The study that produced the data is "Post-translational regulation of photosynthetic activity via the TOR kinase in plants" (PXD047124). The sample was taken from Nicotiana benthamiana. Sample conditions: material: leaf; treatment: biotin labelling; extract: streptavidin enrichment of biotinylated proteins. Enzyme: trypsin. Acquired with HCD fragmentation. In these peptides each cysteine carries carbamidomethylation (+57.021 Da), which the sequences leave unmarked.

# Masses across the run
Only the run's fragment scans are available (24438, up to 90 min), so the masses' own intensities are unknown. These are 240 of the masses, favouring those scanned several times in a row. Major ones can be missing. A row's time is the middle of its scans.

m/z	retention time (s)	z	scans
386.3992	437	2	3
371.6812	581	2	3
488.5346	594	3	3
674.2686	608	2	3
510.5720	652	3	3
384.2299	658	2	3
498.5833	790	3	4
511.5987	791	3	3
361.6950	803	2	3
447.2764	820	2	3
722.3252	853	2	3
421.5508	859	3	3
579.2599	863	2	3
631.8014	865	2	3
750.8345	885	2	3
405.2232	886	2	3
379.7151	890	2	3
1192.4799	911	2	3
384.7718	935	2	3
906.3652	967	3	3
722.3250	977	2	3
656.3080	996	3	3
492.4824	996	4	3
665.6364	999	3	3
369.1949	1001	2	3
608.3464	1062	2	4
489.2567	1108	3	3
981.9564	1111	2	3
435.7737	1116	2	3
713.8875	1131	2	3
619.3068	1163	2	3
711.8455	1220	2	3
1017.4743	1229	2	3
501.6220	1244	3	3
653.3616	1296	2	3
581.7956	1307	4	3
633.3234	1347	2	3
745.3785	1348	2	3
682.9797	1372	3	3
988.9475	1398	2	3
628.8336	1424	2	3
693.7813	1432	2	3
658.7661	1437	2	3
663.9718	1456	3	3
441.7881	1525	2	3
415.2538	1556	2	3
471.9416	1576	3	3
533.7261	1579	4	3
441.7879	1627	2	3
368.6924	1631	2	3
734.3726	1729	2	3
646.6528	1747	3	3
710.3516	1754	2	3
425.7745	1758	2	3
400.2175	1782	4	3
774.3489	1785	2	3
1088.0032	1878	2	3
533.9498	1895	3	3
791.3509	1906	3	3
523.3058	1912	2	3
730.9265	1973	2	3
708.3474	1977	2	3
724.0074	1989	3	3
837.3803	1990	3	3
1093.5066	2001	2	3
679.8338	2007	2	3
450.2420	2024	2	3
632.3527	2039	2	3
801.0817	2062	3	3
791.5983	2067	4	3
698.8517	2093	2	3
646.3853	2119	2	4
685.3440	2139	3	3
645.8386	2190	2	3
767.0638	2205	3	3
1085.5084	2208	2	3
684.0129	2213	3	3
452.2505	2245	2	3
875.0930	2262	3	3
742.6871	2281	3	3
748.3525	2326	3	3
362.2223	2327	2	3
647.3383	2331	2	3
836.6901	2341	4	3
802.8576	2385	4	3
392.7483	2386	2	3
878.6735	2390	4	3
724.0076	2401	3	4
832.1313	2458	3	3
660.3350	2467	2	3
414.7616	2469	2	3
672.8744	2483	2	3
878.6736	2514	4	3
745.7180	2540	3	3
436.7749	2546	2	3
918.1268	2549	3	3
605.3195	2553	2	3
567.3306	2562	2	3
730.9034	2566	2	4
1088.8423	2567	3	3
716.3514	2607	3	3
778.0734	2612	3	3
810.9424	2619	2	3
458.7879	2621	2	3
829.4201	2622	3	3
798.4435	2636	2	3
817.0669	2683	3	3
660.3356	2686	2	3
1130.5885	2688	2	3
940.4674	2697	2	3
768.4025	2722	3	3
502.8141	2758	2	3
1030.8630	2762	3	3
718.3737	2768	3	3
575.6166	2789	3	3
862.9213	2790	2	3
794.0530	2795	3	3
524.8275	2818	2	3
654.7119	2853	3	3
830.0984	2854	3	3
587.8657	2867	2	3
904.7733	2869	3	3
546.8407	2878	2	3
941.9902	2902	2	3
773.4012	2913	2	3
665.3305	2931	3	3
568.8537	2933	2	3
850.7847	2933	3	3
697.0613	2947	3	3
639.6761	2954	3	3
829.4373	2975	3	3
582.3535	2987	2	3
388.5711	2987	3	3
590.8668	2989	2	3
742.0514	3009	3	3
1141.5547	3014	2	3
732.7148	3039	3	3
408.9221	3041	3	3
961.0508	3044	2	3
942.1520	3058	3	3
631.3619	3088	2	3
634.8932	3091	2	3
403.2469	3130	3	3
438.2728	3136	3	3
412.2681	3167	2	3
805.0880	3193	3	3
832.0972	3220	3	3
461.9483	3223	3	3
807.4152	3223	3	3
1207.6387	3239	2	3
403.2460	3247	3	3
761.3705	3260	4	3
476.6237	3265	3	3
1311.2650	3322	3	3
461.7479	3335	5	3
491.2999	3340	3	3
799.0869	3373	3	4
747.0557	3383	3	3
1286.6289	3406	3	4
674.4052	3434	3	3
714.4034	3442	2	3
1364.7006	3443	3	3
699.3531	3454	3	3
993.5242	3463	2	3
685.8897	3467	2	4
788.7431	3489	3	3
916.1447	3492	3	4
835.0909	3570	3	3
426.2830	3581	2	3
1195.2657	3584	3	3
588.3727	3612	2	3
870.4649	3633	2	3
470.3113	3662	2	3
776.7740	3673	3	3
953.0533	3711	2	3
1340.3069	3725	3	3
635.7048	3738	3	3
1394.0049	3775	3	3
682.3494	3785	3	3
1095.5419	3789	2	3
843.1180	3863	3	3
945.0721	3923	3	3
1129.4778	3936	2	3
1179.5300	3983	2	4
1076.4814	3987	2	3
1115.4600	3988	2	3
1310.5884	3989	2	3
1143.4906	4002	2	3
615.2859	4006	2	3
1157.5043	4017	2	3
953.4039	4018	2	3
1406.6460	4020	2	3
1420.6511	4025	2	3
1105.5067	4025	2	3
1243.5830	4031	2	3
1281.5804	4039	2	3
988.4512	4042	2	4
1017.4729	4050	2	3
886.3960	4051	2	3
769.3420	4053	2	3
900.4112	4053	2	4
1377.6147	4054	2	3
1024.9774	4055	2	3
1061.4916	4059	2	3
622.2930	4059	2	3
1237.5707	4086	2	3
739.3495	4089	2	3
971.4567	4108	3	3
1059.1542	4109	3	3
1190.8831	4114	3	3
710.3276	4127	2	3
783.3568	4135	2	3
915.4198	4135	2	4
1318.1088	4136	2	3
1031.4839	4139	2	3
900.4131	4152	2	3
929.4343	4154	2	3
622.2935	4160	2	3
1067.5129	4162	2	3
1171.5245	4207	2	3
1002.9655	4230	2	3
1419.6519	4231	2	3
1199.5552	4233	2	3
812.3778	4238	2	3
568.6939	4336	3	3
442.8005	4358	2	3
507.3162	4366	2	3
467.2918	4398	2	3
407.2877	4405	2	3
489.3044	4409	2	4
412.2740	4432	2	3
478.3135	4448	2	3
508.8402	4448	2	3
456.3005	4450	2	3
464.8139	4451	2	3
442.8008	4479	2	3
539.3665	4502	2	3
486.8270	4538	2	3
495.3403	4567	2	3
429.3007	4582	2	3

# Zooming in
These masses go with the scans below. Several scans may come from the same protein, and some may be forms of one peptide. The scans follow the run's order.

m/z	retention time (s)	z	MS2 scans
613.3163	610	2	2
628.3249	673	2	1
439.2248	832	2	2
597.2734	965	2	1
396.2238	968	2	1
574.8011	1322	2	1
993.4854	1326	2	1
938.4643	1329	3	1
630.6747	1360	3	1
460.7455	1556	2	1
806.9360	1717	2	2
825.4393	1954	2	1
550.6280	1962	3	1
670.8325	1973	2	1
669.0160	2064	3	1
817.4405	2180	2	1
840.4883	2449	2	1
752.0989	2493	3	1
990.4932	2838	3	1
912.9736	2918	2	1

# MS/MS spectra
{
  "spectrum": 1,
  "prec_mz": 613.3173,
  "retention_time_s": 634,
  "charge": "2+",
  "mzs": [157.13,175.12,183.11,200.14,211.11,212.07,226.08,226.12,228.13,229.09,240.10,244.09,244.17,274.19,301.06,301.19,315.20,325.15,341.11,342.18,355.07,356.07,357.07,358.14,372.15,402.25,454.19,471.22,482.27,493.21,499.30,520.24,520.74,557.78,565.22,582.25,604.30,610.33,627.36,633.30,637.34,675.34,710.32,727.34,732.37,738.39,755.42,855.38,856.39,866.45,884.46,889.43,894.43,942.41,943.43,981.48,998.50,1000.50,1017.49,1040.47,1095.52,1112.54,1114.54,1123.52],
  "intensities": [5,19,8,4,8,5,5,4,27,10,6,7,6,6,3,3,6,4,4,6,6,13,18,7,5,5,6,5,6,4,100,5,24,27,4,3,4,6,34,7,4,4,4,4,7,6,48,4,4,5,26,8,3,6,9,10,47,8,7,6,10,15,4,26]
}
Assigned peaks: 175.12 = y1 | 274.19 = y2 | 402.25 = y3 | 499.30 = y4 | 627.36 = y5 | 755.42 = y6 | 884.46 = y7 | 998.50 = y8 | 1112.54 = y9 | 228.13 = b2 | 342.18 = b3 | 471.22 = b4 | 727.34 = b6 | 482.27 = y4-NH3 | 610.33 = y5-NH3 | 738.39 = y6-NH3 | 866.45 = y7-H2O | 981.48 = y8-NH3 | 1095.52 = y9-NH3 | 211.11 = b2-NH3 | 325.15 = b3-NH3 | 710.32 = b6-NH3 | 200.14 = a2 | 226.08 = NE-H2O internal | 226.12 = QP internal | 229.09 = NN internal | 244.09 = NE internal | 358.14 = NNE internal | 372.15 = NEQ internal
Assignment: INNEQQPQVR
Confidence in the match: almost certain, 99%
Source protein: Uncharacterized protein LOC104218873 isoform X1 (LOC104218873, A0A1U7VI49, Nicotiana sylvestris)

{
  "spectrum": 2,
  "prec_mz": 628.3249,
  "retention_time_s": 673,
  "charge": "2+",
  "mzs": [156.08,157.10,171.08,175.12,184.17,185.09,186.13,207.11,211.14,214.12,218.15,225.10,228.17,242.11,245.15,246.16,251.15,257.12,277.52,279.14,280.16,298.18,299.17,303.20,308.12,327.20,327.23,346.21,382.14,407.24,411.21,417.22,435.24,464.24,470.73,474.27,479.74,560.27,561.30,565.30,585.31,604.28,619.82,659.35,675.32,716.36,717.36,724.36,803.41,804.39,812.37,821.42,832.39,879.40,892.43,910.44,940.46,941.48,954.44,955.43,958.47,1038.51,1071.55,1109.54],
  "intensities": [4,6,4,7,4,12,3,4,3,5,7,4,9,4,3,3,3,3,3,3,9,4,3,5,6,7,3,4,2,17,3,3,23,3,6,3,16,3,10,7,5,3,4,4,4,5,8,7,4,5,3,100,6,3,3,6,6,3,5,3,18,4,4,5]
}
Assigned peaks: 218.15 = y2 | 346.21 = y3 | 474.27 = y4 | 561.30 = y5 | 724.36 = y6 | 821.42 = y7 | 411.21 = y7++ | 958.47 = y8 | 479.74 = y8++ | 1071.55 = y9 | 185.09 = b2 | 298.18 = b3 | 435.24 = b4 | 910.44 = b8 | 1038.51 = b9 | 1109.54 = b10 | 803.41 = y7-H2O | 804.39 = y7-NH3 | 940.46 = y8-H2O | 470.73 = y8-H2O++ | 280.16 = b3-H2O | 417.22 = b4-H2O | 892.43 = b8-H2O | 157.10 = a2 | 407.24 = a4 | 211.14 = PI internal | 251.15 = IH internal | 257.12 = QQ internal | 604.28 = PYSQQ internal
Assignment: SPIHPYSQQAK
Confidence in the match: more likely than not, 75%

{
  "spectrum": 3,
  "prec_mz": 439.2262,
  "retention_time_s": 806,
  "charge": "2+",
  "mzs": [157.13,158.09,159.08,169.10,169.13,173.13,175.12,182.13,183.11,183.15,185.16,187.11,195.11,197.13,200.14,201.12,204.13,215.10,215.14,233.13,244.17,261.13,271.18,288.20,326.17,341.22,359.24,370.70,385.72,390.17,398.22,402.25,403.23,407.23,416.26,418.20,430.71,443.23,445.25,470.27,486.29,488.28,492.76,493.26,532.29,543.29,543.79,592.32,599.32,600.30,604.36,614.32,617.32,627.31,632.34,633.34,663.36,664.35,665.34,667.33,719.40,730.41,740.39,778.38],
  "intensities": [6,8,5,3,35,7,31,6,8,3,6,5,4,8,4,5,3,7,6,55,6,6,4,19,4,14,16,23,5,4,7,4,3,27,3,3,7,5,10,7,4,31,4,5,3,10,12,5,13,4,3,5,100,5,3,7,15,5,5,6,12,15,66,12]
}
Assigned peaks: 175.12 = y1 | 288.20 = y2 | 359.24 = y3 | 488.28 = y4 | 617.32 = y5 | 730.41 = y6 | 261.13 = b2 | 390.17 = b3 | 158.09 = y1-NH3 | 271.18 = y2-NH3 | 470.27 = y4-H2O | 599.32 = y5-H2O | 600.30 = y5-NH3 | 197.13 = b2-CH4SO | 326.17 = b3-CH4SO | 233.13 = a2 | 407.23 = precursor-CH4SO++ | 430.71 = precursor-NH3++
Assignment: M[Oxidation]IEEALR
Confidence in the match: almost certain, 99%
Source protein: Tocopherol O-methyltransferase, chloroplastic isoform X1 (LOC104247874, A0A1U7YDV6, Nicotiana sylvestris)

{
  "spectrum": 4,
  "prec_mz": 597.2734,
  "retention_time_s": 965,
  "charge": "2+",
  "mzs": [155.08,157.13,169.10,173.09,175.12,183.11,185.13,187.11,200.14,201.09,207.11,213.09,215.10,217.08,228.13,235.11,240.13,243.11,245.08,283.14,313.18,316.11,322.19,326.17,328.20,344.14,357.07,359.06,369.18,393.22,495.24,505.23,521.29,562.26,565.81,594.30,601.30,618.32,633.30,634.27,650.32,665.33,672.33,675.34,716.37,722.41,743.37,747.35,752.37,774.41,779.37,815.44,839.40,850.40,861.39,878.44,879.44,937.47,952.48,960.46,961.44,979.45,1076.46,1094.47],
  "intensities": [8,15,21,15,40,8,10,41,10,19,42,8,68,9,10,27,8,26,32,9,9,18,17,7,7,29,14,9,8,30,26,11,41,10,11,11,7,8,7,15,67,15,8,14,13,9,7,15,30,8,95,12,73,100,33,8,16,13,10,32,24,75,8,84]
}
Assigned peaks: 175.12 = y1 | 322.19 = y2 | 393.22 = y3 | 521.29 = y4 | 650.32 = y5 | 779.37 = y6 | 850.40 = y7 | 979.45 = y8 | 1094.47 = y9 | 215.10 = b2 | 344.14 = b3 | 961.44 = y8-H2O | 1076.46 = y9-H2O | 187.11 = a2 | 173.09 = EA-CO internal | 201.09 = EA internal | 217.08 = DE-CO internal | 245.08 = DE internal | 316.11 = DEA internal
Assignment: VDEAEEQAFR
Confidence in the match: almost certain, 99%
Source protein: Pectinesterase (LOC104223633, A0A1U7WGN1, Nicotiana sylvestris)

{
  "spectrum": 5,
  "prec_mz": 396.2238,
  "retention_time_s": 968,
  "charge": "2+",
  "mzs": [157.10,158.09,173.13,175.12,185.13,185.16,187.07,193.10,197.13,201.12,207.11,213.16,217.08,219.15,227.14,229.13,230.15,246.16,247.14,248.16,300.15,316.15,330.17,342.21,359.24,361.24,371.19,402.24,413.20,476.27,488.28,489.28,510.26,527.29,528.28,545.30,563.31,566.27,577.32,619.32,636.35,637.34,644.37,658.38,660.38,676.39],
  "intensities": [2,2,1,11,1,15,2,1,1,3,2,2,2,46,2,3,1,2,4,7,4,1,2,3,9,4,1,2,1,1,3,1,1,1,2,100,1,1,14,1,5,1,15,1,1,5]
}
Assigned peaks: 175.12 = y1 | 246.16 = y2 | 359.24 = y3 | 488.28 = y4 | 545.30 = y5 | 644.37 = y6 | 247.14 = b2 | 158.09 = y1-NH3 | 342.21 = y3-NH3 | 527.29 = y5-H2O | 229.13 = b2-H2O | 528.28 = b5-H2O | 219.15 = a2 | 157.10 = VG internal | 185.13 = LA internal | 187.07 = GE internal | 300.15 = GEL internal | 371.19 = GELA internal
Assignment: FVGELAR
Confidence in the match: almost certain, 99%
Source protein: Tocopherol O-methyltransferase, chloroplastic isoform X1 (LOC104247874, A0A1U7YDV6, Nicotiana sylvestris)

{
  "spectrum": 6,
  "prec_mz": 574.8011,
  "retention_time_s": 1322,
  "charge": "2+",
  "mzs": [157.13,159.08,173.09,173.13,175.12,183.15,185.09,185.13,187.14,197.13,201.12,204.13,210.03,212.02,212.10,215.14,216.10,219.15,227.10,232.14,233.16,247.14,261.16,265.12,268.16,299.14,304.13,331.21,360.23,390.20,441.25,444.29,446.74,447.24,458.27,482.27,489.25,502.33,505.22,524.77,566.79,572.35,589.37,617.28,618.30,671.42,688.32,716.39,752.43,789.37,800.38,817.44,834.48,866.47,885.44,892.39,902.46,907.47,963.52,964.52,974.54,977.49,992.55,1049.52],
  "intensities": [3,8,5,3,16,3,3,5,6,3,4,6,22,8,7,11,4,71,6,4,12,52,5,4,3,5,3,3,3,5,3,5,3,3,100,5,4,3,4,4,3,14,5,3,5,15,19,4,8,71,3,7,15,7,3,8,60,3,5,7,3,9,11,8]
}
Assigned peaks: 175.12 = y1 | 458.27 = y4 | 688.32 = y6 | 789.37 = y7 | 902.46 = y8 | 1049.52 = y9 | 247.14 = b2 | 360.23 = b3 | 441.25 = y4-NH3 | 219.15 = a2 | 185.09 = PS internal | 187.14 = IT-CO internal | 197.13 = IT-H2O internal | 215.14 = IT internal | 233.16 = FI-CO internal | 261.16 = FI internal
Assignment: VFITDDPSVR
Confidence in the match: almost certain, 99%
Source protein: Multiple C2 and transmembrane domain-containing protein 1-like (LOC104244648, A0A1U7Y905, Nicotiana sylvestris)

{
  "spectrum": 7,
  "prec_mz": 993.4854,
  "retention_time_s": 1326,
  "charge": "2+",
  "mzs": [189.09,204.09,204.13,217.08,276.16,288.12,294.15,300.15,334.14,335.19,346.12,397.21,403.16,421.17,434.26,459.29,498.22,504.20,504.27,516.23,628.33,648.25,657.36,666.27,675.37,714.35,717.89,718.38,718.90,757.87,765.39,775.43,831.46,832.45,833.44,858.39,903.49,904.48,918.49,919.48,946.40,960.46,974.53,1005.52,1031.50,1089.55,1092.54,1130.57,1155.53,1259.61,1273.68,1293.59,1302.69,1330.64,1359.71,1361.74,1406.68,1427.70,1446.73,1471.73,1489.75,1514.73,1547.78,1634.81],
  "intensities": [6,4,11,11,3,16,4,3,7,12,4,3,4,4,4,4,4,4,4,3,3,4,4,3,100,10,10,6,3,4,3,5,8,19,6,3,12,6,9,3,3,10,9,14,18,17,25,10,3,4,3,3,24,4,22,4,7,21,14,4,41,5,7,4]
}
Assigned peaks: 335.19 = y3 | 434.26 = y4 | 675.37 = y7 | 831.46 = y9 | 918.49 = y10 | 1005.52 = y11 | 1092.54 = y12 | 1302.69 = y14 | 1359.71 = y15 | 1446.73 = y16 | 1547.78 = y17 | 1634.81 = y18 | 189.09 = b2 | 1155.53 = b12 | 504.27 = y5-NH3 | 657.36 = y7-H2O | 765.39 = y17-H2O++ | 334.14 = b3-H2O | 421.17 = b4-H2O | 666.27 = b7-H2O | 1293.59 = b14-H2O
Assignment: TSYSTSGPISSSGVPGSVSTK
Confidence in the match: almost certain, 99%
Source protein: Uncharacterized membrane protein At1g16860-like (LOC104239532, A0A1U7XKC5, Nicotiana sylvestris)

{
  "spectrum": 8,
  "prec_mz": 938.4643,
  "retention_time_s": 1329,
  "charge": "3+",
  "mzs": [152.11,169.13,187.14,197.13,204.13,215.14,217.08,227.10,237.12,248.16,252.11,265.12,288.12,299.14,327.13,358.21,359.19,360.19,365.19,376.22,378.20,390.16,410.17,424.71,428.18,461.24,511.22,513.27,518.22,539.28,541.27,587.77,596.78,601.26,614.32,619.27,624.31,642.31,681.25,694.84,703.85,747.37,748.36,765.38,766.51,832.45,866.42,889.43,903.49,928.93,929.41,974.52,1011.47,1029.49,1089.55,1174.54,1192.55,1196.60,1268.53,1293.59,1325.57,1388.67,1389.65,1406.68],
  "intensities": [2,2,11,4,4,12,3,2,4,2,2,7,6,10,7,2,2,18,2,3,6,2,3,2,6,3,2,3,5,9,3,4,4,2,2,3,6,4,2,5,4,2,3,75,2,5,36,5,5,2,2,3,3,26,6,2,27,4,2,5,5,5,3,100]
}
Assigned peaks: no ion series assigned
Assignment: unidentified

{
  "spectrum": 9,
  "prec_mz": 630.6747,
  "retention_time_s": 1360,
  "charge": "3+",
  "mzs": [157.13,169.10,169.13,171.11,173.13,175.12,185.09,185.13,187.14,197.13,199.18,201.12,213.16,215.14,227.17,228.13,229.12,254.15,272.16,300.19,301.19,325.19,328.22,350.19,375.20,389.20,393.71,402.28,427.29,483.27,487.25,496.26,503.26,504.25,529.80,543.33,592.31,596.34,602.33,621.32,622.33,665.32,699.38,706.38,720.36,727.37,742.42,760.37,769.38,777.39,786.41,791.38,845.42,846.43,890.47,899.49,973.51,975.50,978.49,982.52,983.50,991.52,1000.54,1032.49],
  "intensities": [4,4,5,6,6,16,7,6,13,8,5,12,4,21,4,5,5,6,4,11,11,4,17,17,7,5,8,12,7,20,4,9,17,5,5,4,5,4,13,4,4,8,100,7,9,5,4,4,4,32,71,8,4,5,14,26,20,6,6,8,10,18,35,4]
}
Assigned peaks: 175.12 = y1 | 375.20 = y3 | 503.26 = y4 | 602.33 = y5 | 699.38 = y6 | 350.19 = y6++ | 786.41 = y7 | 393.71 = y7++ | 899.49 = y8 | 1000.54 = y9 | 592.31 = b6 | 720.36 = b7 | 777.39 = b8 | 389.20 = b8++ | 890.47 = b9 | 991.52 = b10 | 496.26 = b10++ | 769.38 = y7-NH3 | 982.52 = y9-H2O | 973.51 = b10-H2O | 487.25 = b10-H2O++ | 169.13 = PV-CO internal | 171.11 = GI internal | 173.13 = LS-CO internal | 185.09 = SP internal | 187.14 = IT-CO internal | 197.13 = PV internal | 201.12 = LS internal | 215.14 = IT internal | 228.13 = VQ internal | 254.15 = GIT-H2O internal | 272.16 = GIT internal | 325.19 = PVQ internal | 328.22 = ITL internal
Assignment: KYGATAQGITLSPVQAER
Confidence in the match: almost certain, 99%
Source protein: Tocopherol O-methyltransferase, chloroplastic isoform X1 (LOC104247874, A0A1U7YDV6, Nicotiana sylvestris)

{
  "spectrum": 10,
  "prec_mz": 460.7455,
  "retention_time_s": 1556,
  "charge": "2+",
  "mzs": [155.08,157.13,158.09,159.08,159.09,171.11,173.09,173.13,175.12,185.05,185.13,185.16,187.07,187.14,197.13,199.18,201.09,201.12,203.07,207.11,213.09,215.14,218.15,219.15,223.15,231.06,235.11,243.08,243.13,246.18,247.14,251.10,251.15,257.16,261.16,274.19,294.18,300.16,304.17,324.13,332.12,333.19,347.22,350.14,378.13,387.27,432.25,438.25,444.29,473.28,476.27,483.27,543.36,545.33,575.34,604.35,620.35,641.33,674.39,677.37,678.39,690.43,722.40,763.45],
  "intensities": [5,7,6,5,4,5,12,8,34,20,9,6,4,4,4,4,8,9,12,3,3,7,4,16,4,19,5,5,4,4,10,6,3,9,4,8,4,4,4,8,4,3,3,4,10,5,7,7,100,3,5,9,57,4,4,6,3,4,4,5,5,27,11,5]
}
Assigned peaks: 175.12 = y1 | 274.19 = y2 | 387.27 = y3 | 444.29 = y4 | 543.36 = y5 | 690.43 = y6 | 231.06 = b2 | 378.13 = b3 | 158.09 = y1-NH3 | 257.16 = y2-NH3 | 203.07 = a2 | 350.14 = a3 | 171.11 = GI internal | 219.15 = FV-CO internal | 247.14 = FV internal | 304.17 = FVG internal
Assignment: DDFVGIVR
Confidence in the match: almost certain, 99%
Source protein: Multiple C2 and transmembrane domain-containing protein 1-like (LOC104244648, A0A1U7Y905, Nicotiana sylvestris)

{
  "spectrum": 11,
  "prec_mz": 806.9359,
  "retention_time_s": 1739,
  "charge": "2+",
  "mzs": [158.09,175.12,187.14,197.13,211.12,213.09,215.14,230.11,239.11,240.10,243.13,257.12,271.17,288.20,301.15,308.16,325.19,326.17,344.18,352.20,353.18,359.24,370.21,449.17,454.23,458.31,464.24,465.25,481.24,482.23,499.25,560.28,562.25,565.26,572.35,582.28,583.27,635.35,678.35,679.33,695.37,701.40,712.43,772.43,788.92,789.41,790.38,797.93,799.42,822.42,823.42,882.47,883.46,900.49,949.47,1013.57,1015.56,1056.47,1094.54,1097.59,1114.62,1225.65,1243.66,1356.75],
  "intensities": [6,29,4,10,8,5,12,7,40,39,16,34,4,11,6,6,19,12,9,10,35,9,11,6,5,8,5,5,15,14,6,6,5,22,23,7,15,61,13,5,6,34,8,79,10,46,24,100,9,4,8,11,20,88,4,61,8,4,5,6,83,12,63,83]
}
Assigned peaks: 175.12 = y1 | 288.20 = y2 | 458.31 = y4 | 572.35 = y5 | 701.40 = y6 | 772.43 = y7 | 900.49 = y8 | 1013.57 = y9 | 1114.62 = y10 | 1243.66 = y11 | 1356.75 = y12 | 257.12 = b2 | 370.21 = b3 | 499.25 = b4 | 158.09 = y1-NH3 | 271.17 = y2-NH3 | 882.47 = y8-H2O | 883.46 = y8-NH3 | 1097.59 = y10-NH3 | 1225.65 = y11-H2O | 239.11 = b2-H2O | 240.10 = b2-NH3 | 352.20 = b3-H2O | 353.18 = b3-NH3 | 481.24 = b4-H2O | 482.23 = b4-NH3 | 582.28 = b5-H2O | 583.27 = b5-NH3 | 695.37 = b6-H2O | 823.42 = b7-H2O | 797.93 = precursor-H2O++ | 187.14 = TI-CO internal | 197.13 = TI-H2O internal | 215.14 = TI internal | 243.13 = LE internal | 326.17 = LET-H2O internal | 344.18 = LET internal
Assignment: QQLETIQAENGLLR
Confidence in the match: almost certain, 99%
Source protein: Uncharacterized protein LOC104213483 (LOC104213483, A0A1U7V8L7, Nicotiana sylvestris)

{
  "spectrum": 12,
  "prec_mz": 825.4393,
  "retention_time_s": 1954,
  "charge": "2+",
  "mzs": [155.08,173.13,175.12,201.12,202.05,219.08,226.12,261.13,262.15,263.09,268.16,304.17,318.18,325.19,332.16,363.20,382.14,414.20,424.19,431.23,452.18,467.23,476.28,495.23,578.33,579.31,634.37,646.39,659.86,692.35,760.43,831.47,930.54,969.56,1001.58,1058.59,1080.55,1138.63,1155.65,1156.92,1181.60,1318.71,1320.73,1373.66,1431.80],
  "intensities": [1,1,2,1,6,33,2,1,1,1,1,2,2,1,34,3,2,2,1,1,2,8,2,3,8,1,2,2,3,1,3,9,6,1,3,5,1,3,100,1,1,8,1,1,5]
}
Assigned peaks: 175.12 = y1 | 262.15 = y2 | 363.20 = y3 | 476.28 = y4 | 646.39 = y6 | 760.43 = y7 | 831.47 = y8 | 930.54 = y9 | 1001.58 = y10 | 1058.59 = y11 | 1155.65 = y12 | 578.33 = y12++ | 1318.71 = y13 | 659.86 = y13++ | 1431.80 = y14 | 219.08 = b2 | 332.16 = b3 | 495.23 = b4 | 155.08 = b2-CH4SO | 268.16 = b3-CH4SO | 431.23 = b4-CH4SO | 304.17 = a3 | 467.23 = a4 | 226.12 = PGA internal | 261.13 = M[Oxidation]L internal | 325.19 = PGAV internal | 424.19 = M[Oxidation]LY internal
Assignment: AM[Oxidation]LYPGAVANGLITSR
Confidence in the match: almost certain, 99%
Source protein: Uncharacterized protein LOC104210274 (LOC104210274, A0A1U7V5C6, Nicotiana sylvestris)

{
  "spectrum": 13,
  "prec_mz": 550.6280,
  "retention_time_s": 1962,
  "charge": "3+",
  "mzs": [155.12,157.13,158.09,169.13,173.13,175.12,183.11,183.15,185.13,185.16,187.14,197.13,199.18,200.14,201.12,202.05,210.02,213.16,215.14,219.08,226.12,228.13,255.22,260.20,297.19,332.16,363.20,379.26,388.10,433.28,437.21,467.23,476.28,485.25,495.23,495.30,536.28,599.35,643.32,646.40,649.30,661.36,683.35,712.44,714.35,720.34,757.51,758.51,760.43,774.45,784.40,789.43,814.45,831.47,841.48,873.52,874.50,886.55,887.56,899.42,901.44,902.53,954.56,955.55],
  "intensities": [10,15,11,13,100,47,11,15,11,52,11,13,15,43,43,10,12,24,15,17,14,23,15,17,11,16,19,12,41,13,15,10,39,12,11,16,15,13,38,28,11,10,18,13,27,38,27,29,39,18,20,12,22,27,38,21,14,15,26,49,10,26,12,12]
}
The same neutral mass as scan 12, in a different charge state and at about the same time. The peaks in common include scan 12's b3, b4, y1, y3, y4, y6, y7 and y8.
Assigned peaks: 175.12 = y1 | 363.20 = y3 | 476.28 = y4 | 646.40 = y6 | 760.43 = y7 | 831.47 = y8 | 219.08 = b2 | 332.16 = b3 | 495.23 = b4 | 649.30 = b6 | 720.34 = b7 | 158.09 = y1-NH3 | 814.45 = y8-NH3 | 467.23 = a4 | 226.12 = PGA internal | 228.13 = GAV internal
Assignment: AM[Oxidation]LYPGAVANGLITSR
Confidence in the match: almost certain, 99%
Source protein: Uncharacterized protein LOC104210274 (LOC104210274, A0A1U7V5C6, Nicotiana sylvestris)

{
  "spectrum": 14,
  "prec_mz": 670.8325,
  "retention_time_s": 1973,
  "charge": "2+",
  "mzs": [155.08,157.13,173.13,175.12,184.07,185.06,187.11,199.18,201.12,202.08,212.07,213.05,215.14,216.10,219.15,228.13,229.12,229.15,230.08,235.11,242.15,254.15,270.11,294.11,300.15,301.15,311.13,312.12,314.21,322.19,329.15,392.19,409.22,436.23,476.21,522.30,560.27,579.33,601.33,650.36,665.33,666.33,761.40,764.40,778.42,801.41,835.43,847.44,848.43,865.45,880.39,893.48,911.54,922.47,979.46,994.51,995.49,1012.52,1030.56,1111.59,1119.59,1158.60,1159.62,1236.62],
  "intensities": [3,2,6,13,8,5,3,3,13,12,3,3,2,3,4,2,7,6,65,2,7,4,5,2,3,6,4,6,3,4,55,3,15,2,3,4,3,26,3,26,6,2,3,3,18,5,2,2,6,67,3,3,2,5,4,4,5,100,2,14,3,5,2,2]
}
Assigned peaks: 175.12 = y1 | 322.19 = y2 | 409.22 = y3 | 522.30 = y4 | 579.33 = y5 | 650.36 = y6 | 778.42 = y7 | 865.45 = y8 | 1012.52 = y9 | 1111.59 = y10 | 230.08 = b2 | 329.15 = b3 | 476.21 = b4 | 392.19 = y3-NH3 | 761.40 = y7-NH3 | 847.44 = y8-H2O | 848.43 = y8-NH3 | 994.51 = y9-H2O | 995.49 = y9-NH3 | 212.07 = b2-H2O | 213.05 = b2-NH3 | 311.13 = b3-H2O | 312.12 = b3-NH3 | 202.08 = a2 | 301.15 = a3 | 173.13 = IS-CO internal | 201.12 = IS internal | 216.10 = SQ internal | 235.11 = FS internal | 242.15 = AGI internal
Assignment: NDVFSQAGISFR
Confidence in the match: almost certain, 99%
Source protein: Uncharacterized protein LOC104213483 (LOC104213483, A0A1U7V8L7, Nicotiana sylvestris)

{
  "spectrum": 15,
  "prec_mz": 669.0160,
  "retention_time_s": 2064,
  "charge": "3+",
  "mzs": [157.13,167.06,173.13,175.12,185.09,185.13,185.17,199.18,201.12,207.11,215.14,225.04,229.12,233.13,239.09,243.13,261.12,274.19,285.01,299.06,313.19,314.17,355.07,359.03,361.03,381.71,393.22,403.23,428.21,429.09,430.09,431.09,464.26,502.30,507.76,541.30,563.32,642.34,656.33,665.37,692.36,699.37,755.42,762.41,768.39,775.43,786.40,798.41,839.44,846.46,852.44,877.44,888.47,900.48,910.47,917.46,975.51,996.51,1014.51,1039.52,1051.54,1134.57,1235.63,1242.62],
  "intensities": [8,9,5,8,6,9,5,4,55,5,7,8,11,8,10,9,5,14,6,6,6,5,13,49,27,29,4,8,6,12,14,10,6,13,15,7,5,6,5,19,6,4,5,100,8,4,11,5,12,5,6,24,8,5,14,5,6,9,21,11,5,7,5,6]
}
Assigned peaks: 175.12 = y1 | 274.19 = y2 | 403.23 = y3 | 502.30 = y4 | 665.37 = y5 | 762.41 = y6 | 381.71 = y6++ | 877.44 = y7 | 1134.57 = y10 | 1235.63 = y11 | 888.47 = y16++ | 229.12 = b2 | 541.30 = b5 | 656.33 = b6 | 1014.51 = b10 | 507.76 = b10++ | 1242.62 = b12 | 852.44 = b8-H2O | 996.51 = b10-H2O | 201.12 = a2 | 185.09 = PS internal | 215.14 = IT internal | 233.13 = PY-CO internal | 261.12 = PY internal | 313.19 = PSK internal | 428.21 = PSKD internal | 642.34 = PSKDIT internal
Assignment: DLPSKDITGSLDPYVEVR picked at isotope +1
Confidence in the match: about even, 50%
Could also be: DLPSKDLTGSLDPYVEVR picked at isotope +1 [about even, 50%]
Source protein: Multiple C2 and transmembrane domain-containing protein 1-like (LOC104244648, A0A1U7Y905, Nicotiana sylvestris)

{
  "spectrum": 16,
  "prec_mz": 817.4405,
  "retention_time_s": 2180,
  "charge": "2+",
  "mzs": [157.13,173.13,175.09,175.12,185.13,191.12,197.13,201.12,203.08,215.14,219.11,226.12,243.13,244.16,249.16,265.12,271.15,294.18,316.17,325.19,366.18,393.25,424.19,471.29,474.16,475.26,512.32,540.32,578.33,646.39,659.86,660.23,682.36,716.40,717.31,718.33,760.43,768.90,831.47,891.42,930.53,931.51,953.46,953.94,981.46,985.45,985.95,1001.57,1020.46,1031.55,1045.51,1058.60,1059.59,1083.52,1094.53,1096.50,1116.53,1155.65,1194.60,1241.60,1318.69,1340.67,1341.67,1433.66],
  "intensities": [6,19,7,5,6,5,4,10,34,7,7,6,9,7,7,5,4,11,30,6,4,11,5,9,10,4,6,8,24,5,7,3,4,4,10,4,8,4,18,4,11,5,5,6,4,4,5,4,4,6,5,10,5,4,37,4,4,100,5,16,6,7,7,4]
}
Compared with scan 13, this peptide measures about 16.00 Da lighter. The peaks in common include scan 13's y1, y6, y7 and y8. Moved by the same mass: scan 13's b2 to 203.08, b3 to 316.17.
Assigned peaks: 175.12 = y1 | 646.39 = y6 | 760.43 = y7 | 831.47 = y8 | 930.53 = y9 | 1001.57 = y10 | 1058.60 = y11 | 1155.65 = y12 | 578.33 = y12++ | 659.86 = y13++ | 716.40 = y14++ | 203.08 = b2 | 316.17 = b3 | 1045.51 = b11 | 175.09 = a2 | 197.13 = IT-H2O internal | 215.14 = IT internal | 226.12 = PGA internal | 325.19 = PGAV internal
Assignment: AMLYPGAVANGLITSR
Confidence in the match: almost certain, 99%
Source protein: Uncharacterized protein LOC104210274 (LOC104210274, A0A1U7V5C6, Nicotiana sylvestris)

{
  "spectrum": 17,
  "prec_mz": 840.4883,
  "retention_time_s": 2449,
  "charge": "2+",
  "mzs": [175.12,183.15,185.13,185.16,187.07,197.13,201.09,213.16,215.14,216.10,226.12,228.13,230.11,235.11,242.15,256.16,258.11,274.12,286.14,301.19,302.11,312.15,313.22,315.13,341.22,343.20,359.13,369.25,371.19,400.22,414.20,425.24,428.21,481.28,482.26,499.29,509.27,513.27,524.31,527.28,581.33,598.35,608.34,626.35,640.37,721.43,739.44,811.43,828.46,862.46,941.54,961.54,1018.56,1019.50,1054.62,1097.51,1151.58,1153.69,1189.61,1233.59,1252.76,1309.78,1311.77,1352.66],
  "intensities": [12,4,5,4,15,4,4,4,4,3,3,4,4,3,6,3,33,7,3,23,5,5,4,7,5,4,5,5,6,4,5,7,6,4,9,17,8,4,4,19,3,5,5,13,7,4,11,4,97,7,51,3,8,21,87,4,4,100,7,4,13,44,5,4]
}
Assigned peaks: 175.12 = y1 | 828.46 = y7 | 941.54 = y8 | 1054.62 = y9 | 1153.69 = y10 | 1252.76 = y11 | 1309.78 = y12 | 187.07 = b2 | 258.11 = b3 | 371.19 = b4 | 428.21 = b5 | 527.28 = b6 | 626.35 = b7 | 739.44 = b8 | 811.43 = y7-NH3 | 509.27 = b6-H2O | 608.34 = b7-H2O | 721.43 = b8-H2O | 230.11 = a3 | 343.20 = a4 | 400.22 = a5 | 499.29 = a6 | 598.35 = a7 | 185.13 = AL internal | 185.16 = VI-CO internal | 201.09 = EA internal | 213.16 = VI internal | 216.10 = NT internal | 228.13 = LN internal | 242.15 = ALG internal | 256.16 = GVV internal | 341.22 = ALGV internal | 369.25 = LGVV internal
Assignment: GEALGVVIIPLNTVER
Confidence in the match: almost certain, 99%
Source protein: Multiple C2 and transmembrane domain-containing protein 1-like (LOC104244648, A0A1U7Y905, Nicotiana sylvestris)

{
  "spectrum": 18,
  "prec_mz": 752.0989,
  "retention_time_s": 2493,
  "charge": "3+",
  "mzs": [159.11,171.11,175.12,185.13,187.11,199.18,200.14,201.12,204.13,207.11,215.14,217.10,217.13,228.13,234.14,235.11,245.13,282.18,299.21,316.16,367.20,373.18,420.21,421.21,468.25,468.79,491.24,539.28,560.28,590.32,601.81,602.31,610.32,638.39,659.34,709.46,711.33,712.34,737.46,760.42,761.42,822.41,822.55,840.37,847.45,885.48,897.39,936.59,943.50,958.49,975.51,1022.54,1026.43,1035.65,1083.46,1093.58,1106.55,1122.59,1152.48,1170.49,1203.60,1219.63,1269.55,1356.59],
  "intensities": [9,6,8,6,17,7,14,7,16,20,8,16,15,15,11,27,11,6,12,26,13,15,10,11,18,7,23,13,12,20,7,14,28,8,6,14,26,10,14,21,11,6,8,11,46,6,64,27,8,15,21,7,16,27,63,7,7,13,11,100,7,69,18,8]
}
Assigned peaks: 234.14 = y2 | 420.21 = y4 | 491.24 = y5 | 590.32 = y6 | 760.42 = y8 | 847.45 = y9 | 975.51 = y10 | 1122.59 = y11 | 1219.63 = y12 | 610.32 = y12++ | 200.14 = b2 | 299.21 = b3 | 709.46 = b7 | 822.55 = b8 | 936.59 = b9 | 468.79 = b9++ | 1035.65 = b10 | 958.49 = y10-NH3 | 601.81 = y12-NH3++ | 282.18 = b3-NH3 | 228.13 = VAG internal | 373.18 = PFQ internal | 638.39 = PLSILN internal
Assignment: AKVPLSILNVPFQSGIVAGESK
Confidence in the match: almost certain, 99%
Source protein: Uncharacterized protein LOC104213483 (LOC104213483, A0A1U7V8L7, Nicotiana sylvestris)
Looks chimeric with: FSVSGEGEGDATYGK (2+, m/z 752.33): 204.13 = y2 | 235.11 = b2 | 367.20 = y3 | 421.21 = b4 | 468.25 = y4 | 539.28 = y5 | 711.33 = y7 | 840.37 = y8 | 897.39 = y9 | 1026.43 = y10 | 1083.46 = y11 | 1170.49 = y12 | 1356.59 = y14

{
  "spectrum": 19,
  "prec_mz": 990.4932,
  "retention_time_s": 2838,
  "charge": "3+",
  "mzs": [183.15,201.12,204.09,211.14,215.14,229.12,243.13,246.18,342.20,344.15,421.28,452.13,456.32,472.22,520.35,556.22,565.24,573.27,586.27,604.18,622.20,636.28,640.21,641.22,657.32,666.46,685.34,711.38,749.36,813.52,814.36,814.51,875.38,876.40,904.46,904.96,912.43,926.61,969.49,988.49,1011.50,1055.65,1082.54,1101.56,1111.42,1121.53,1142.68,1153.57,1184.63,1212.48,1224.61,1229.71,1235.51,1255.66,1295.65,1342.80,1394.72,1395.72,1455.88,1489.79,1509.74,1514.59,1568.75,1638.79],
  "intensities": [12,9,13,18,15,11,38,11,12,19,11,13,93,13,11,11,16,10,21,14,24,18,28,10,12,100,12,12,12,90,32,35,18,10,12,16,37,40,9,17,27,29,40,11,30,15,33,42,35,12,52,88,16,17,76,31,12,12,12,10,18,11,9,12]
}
Assigned peaks: 246.18 = y2 | 456.32 = y4 | 666.46 = y6 | 813.52 = y7 | 926.61 = y8 | 1055.65 = y9 | 1142.68 = y10 | 1229.71 = y11 | 1342.80 = y12 | 1455.88 = y13 | 452.13 = b4 | 640.21 = b6 | 1111.42 = b10 | 1212.48 = b11 | 1514.59 = b14 | 622.20 = b6-H2O | 1235.51 = b12-CH4SO | 183.15 = PL-CO internal | 201.12 = VT internal | 211.14 = PL internal | 215.14 = EI-CO internal | 243.13 = EI internal | 421.28 = PLPL internal | 472.22 = PM[Oxidation]QV internal | 520.35 = PLPLV internal | 573.27 = PM[Oxidation]QVT internal
Assignment: SGM[Oxidation]CSTPM[Oxidation]QVTSSQLISSEIFPLPLVK
Confidence in the match: almost certain, 99%
Source protein: Uncharacterized protein LOC104210274 (LOC104210274, A0A1U7V5C6, Nicotiana sylvestris)

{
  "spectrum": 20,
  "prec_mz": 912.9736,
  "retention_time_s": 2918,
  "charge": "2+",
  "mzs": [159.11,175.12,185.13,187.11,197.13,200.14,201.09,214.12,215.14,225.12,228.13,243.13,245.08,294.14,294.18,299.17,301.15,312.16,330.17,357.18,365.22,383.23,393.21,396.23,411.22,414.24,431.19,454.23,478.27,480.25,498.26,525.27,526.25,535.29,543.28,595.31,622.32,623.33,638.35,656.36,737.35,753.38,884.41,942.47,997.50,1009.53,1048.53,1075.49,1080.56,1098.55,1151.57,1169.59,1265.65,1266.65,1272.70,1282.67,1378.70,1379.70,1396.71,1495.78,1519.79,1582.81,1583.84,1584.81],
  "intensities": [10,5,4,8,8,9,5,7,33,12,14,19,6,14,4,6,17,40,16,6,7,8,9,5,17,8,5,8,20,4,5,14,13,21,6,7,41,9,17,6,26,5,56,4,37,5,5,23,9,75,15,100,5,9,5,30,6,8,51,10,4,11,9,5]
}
Assigned peaks: 294.18 = y2 | 478.27 = y4 | 535.29 = y5 | 622.32 = y6 | 737.35 = y7 | 884.41 = y8 | 997.50 = y9 | 1098.55 = y10 | 1495.78 = y14 | 1582.81 = y15 | 243.13 = b2 | 330.17 = b3 | 225.12 = b2-H2O | 312.16 = b3-H2O | 215.14 = a2 | 200.14 = LN-CO internal | 228.13 = LN internal
Assignment: ELSLNLGTLFDSGPSFK
Confidence in the match: almost certain, 98%
Source protein: Uncharacterized protein LOC104213483 (LOC104213483, A0A1U7V8L7, Nicotiana sylvestris)

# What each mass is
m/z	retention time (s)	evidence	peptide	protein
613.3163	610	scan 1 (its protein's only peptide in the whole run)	INNEQQPQVR	Uncharacterized protein LOC104218873 isoform X1 (A0A1U7VI49) (rests on one peptide)
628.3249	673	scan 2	SPIHPYSQQAK (uncertain)	-
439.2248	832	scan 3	M[Oxidation]IEEALR	Tocopherol O-methyltransferase, chloroplastic isoform X1 (A0A1U7YDV6)
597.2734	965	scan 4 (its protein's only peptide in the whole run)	VDEAEEQAFR	Pectinesterase (A0A1U7WGN1) (rests on one peptide)
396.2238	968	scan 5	FVGELAR	Tocopherol O-methyltransferase, chloroplastic isoform X1 (A0A1U7YDV6)
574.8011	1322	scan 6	VFITDDPSVR	Multiple C2 and transmembrane domain-containing protein 1-like (A0A1U7Y905)
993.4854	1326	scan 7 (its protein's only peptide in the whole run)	TSYSTSGPISSSGVPGSVSTK	Uncharacterized membrane protein At1g16860-like (A0A1U7XKC5) (rests on one peptide)
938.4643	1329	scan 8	no label	-
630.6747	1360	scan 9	KYGATAQGITLSPVQAER	Tocopherol O-methyltransferase, chloroplastic isoform X1 (A0A1U7YDV6)
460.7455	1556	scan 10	DDFVGIVR	Multiple C2 and transmembrane domain-containing protein 1-like (A0A1U7Y905)
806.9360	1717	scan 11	QQLETIQAENGLLR	Uncharacterized protein LOC104213483 (A0A1U7V8L7)
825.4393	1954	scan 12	AM[Oxidation]LYPGAVANGLITSR	Uncharacterized protein LOC104210274 (A0A1U7V5C6)
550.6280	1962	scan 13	AM[Oxidation]LYPGAVANGLITSR	Uncharacterized protein LOC104210274 (A0A1U7V5C6)
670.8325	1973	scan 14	NDVFSQAGISFR	Uncharacterized protein LOC104213483 (A0A1U7V8L7)
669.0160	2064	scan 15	DLPSKDITGSLDPYVEVR picked at isotope +1 (I or L uncertain)	Multiple C2 and transmembrane domain-containing protein 1-like (A0A1U7Y905)
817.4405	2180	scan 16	AMLYPGAVANGLITSR	Uncharacterized protein LOC104210274 (A0A1U7V5C6)
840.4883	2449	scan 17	GEALGVVIIPLNTVER	Multiple C2 and transmembrane domain-containing protein 1-like (A0A1U7Y905)
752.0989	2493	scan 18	AKVPLSILNVPFQSGIVAGESK	Uncharacterized protein LOC104213483 (A0A1U7V8L7)
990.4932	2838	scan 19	SGM[Oxidation]CSTPM[Oxidation]QVTSSQLISSEIFPLPLVK	Uncharacterized protein LOC104210274 (A0A1U7V5C6)
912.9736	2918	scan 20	ELSLNLGTLFDSGPSFK	Uncharacterized protein LOC104213483 (A0A1U7V8L7)

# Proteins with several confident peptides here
- Scans 3, 5 and 9: 3 peptides of Tocopherol O-methyltransferase, chloroplastic isoform X1 (LOC104247874, A0A1U7YDV6, Nicotiana sylvestris). These scans cover residues 131-137, 169-186 and 235-241 of its 370 residues.
- Scans 6, 10, 15 and 17: 4 peptides of Multiple C2 and transmembrane domain-containing protein 1-like (LOC104244648, A0A1U7Y905, Nicotiana sylvestris). These scans cover residues 127-136, 284-301, 348-355 and 513-528 of its 1009 residues.
- Scans 11, 14, 18 and 20: 4 peptides of Uncharacterized protein LOC104213483 (LOC104213483, A0A1U7V8L7, Nicotiana sylvestris). These scans cover residues 17-55, 220-231 and 270-283 of its 330 residues.
- Scans 12, 13, 16 and 19: 2 peptides of Uncharacterized protein LOC104210274 (LOC104210274, A0A1U7V5C6, Nicotiana sylvestris). These scans cover residues 43-85 of its 213 residues.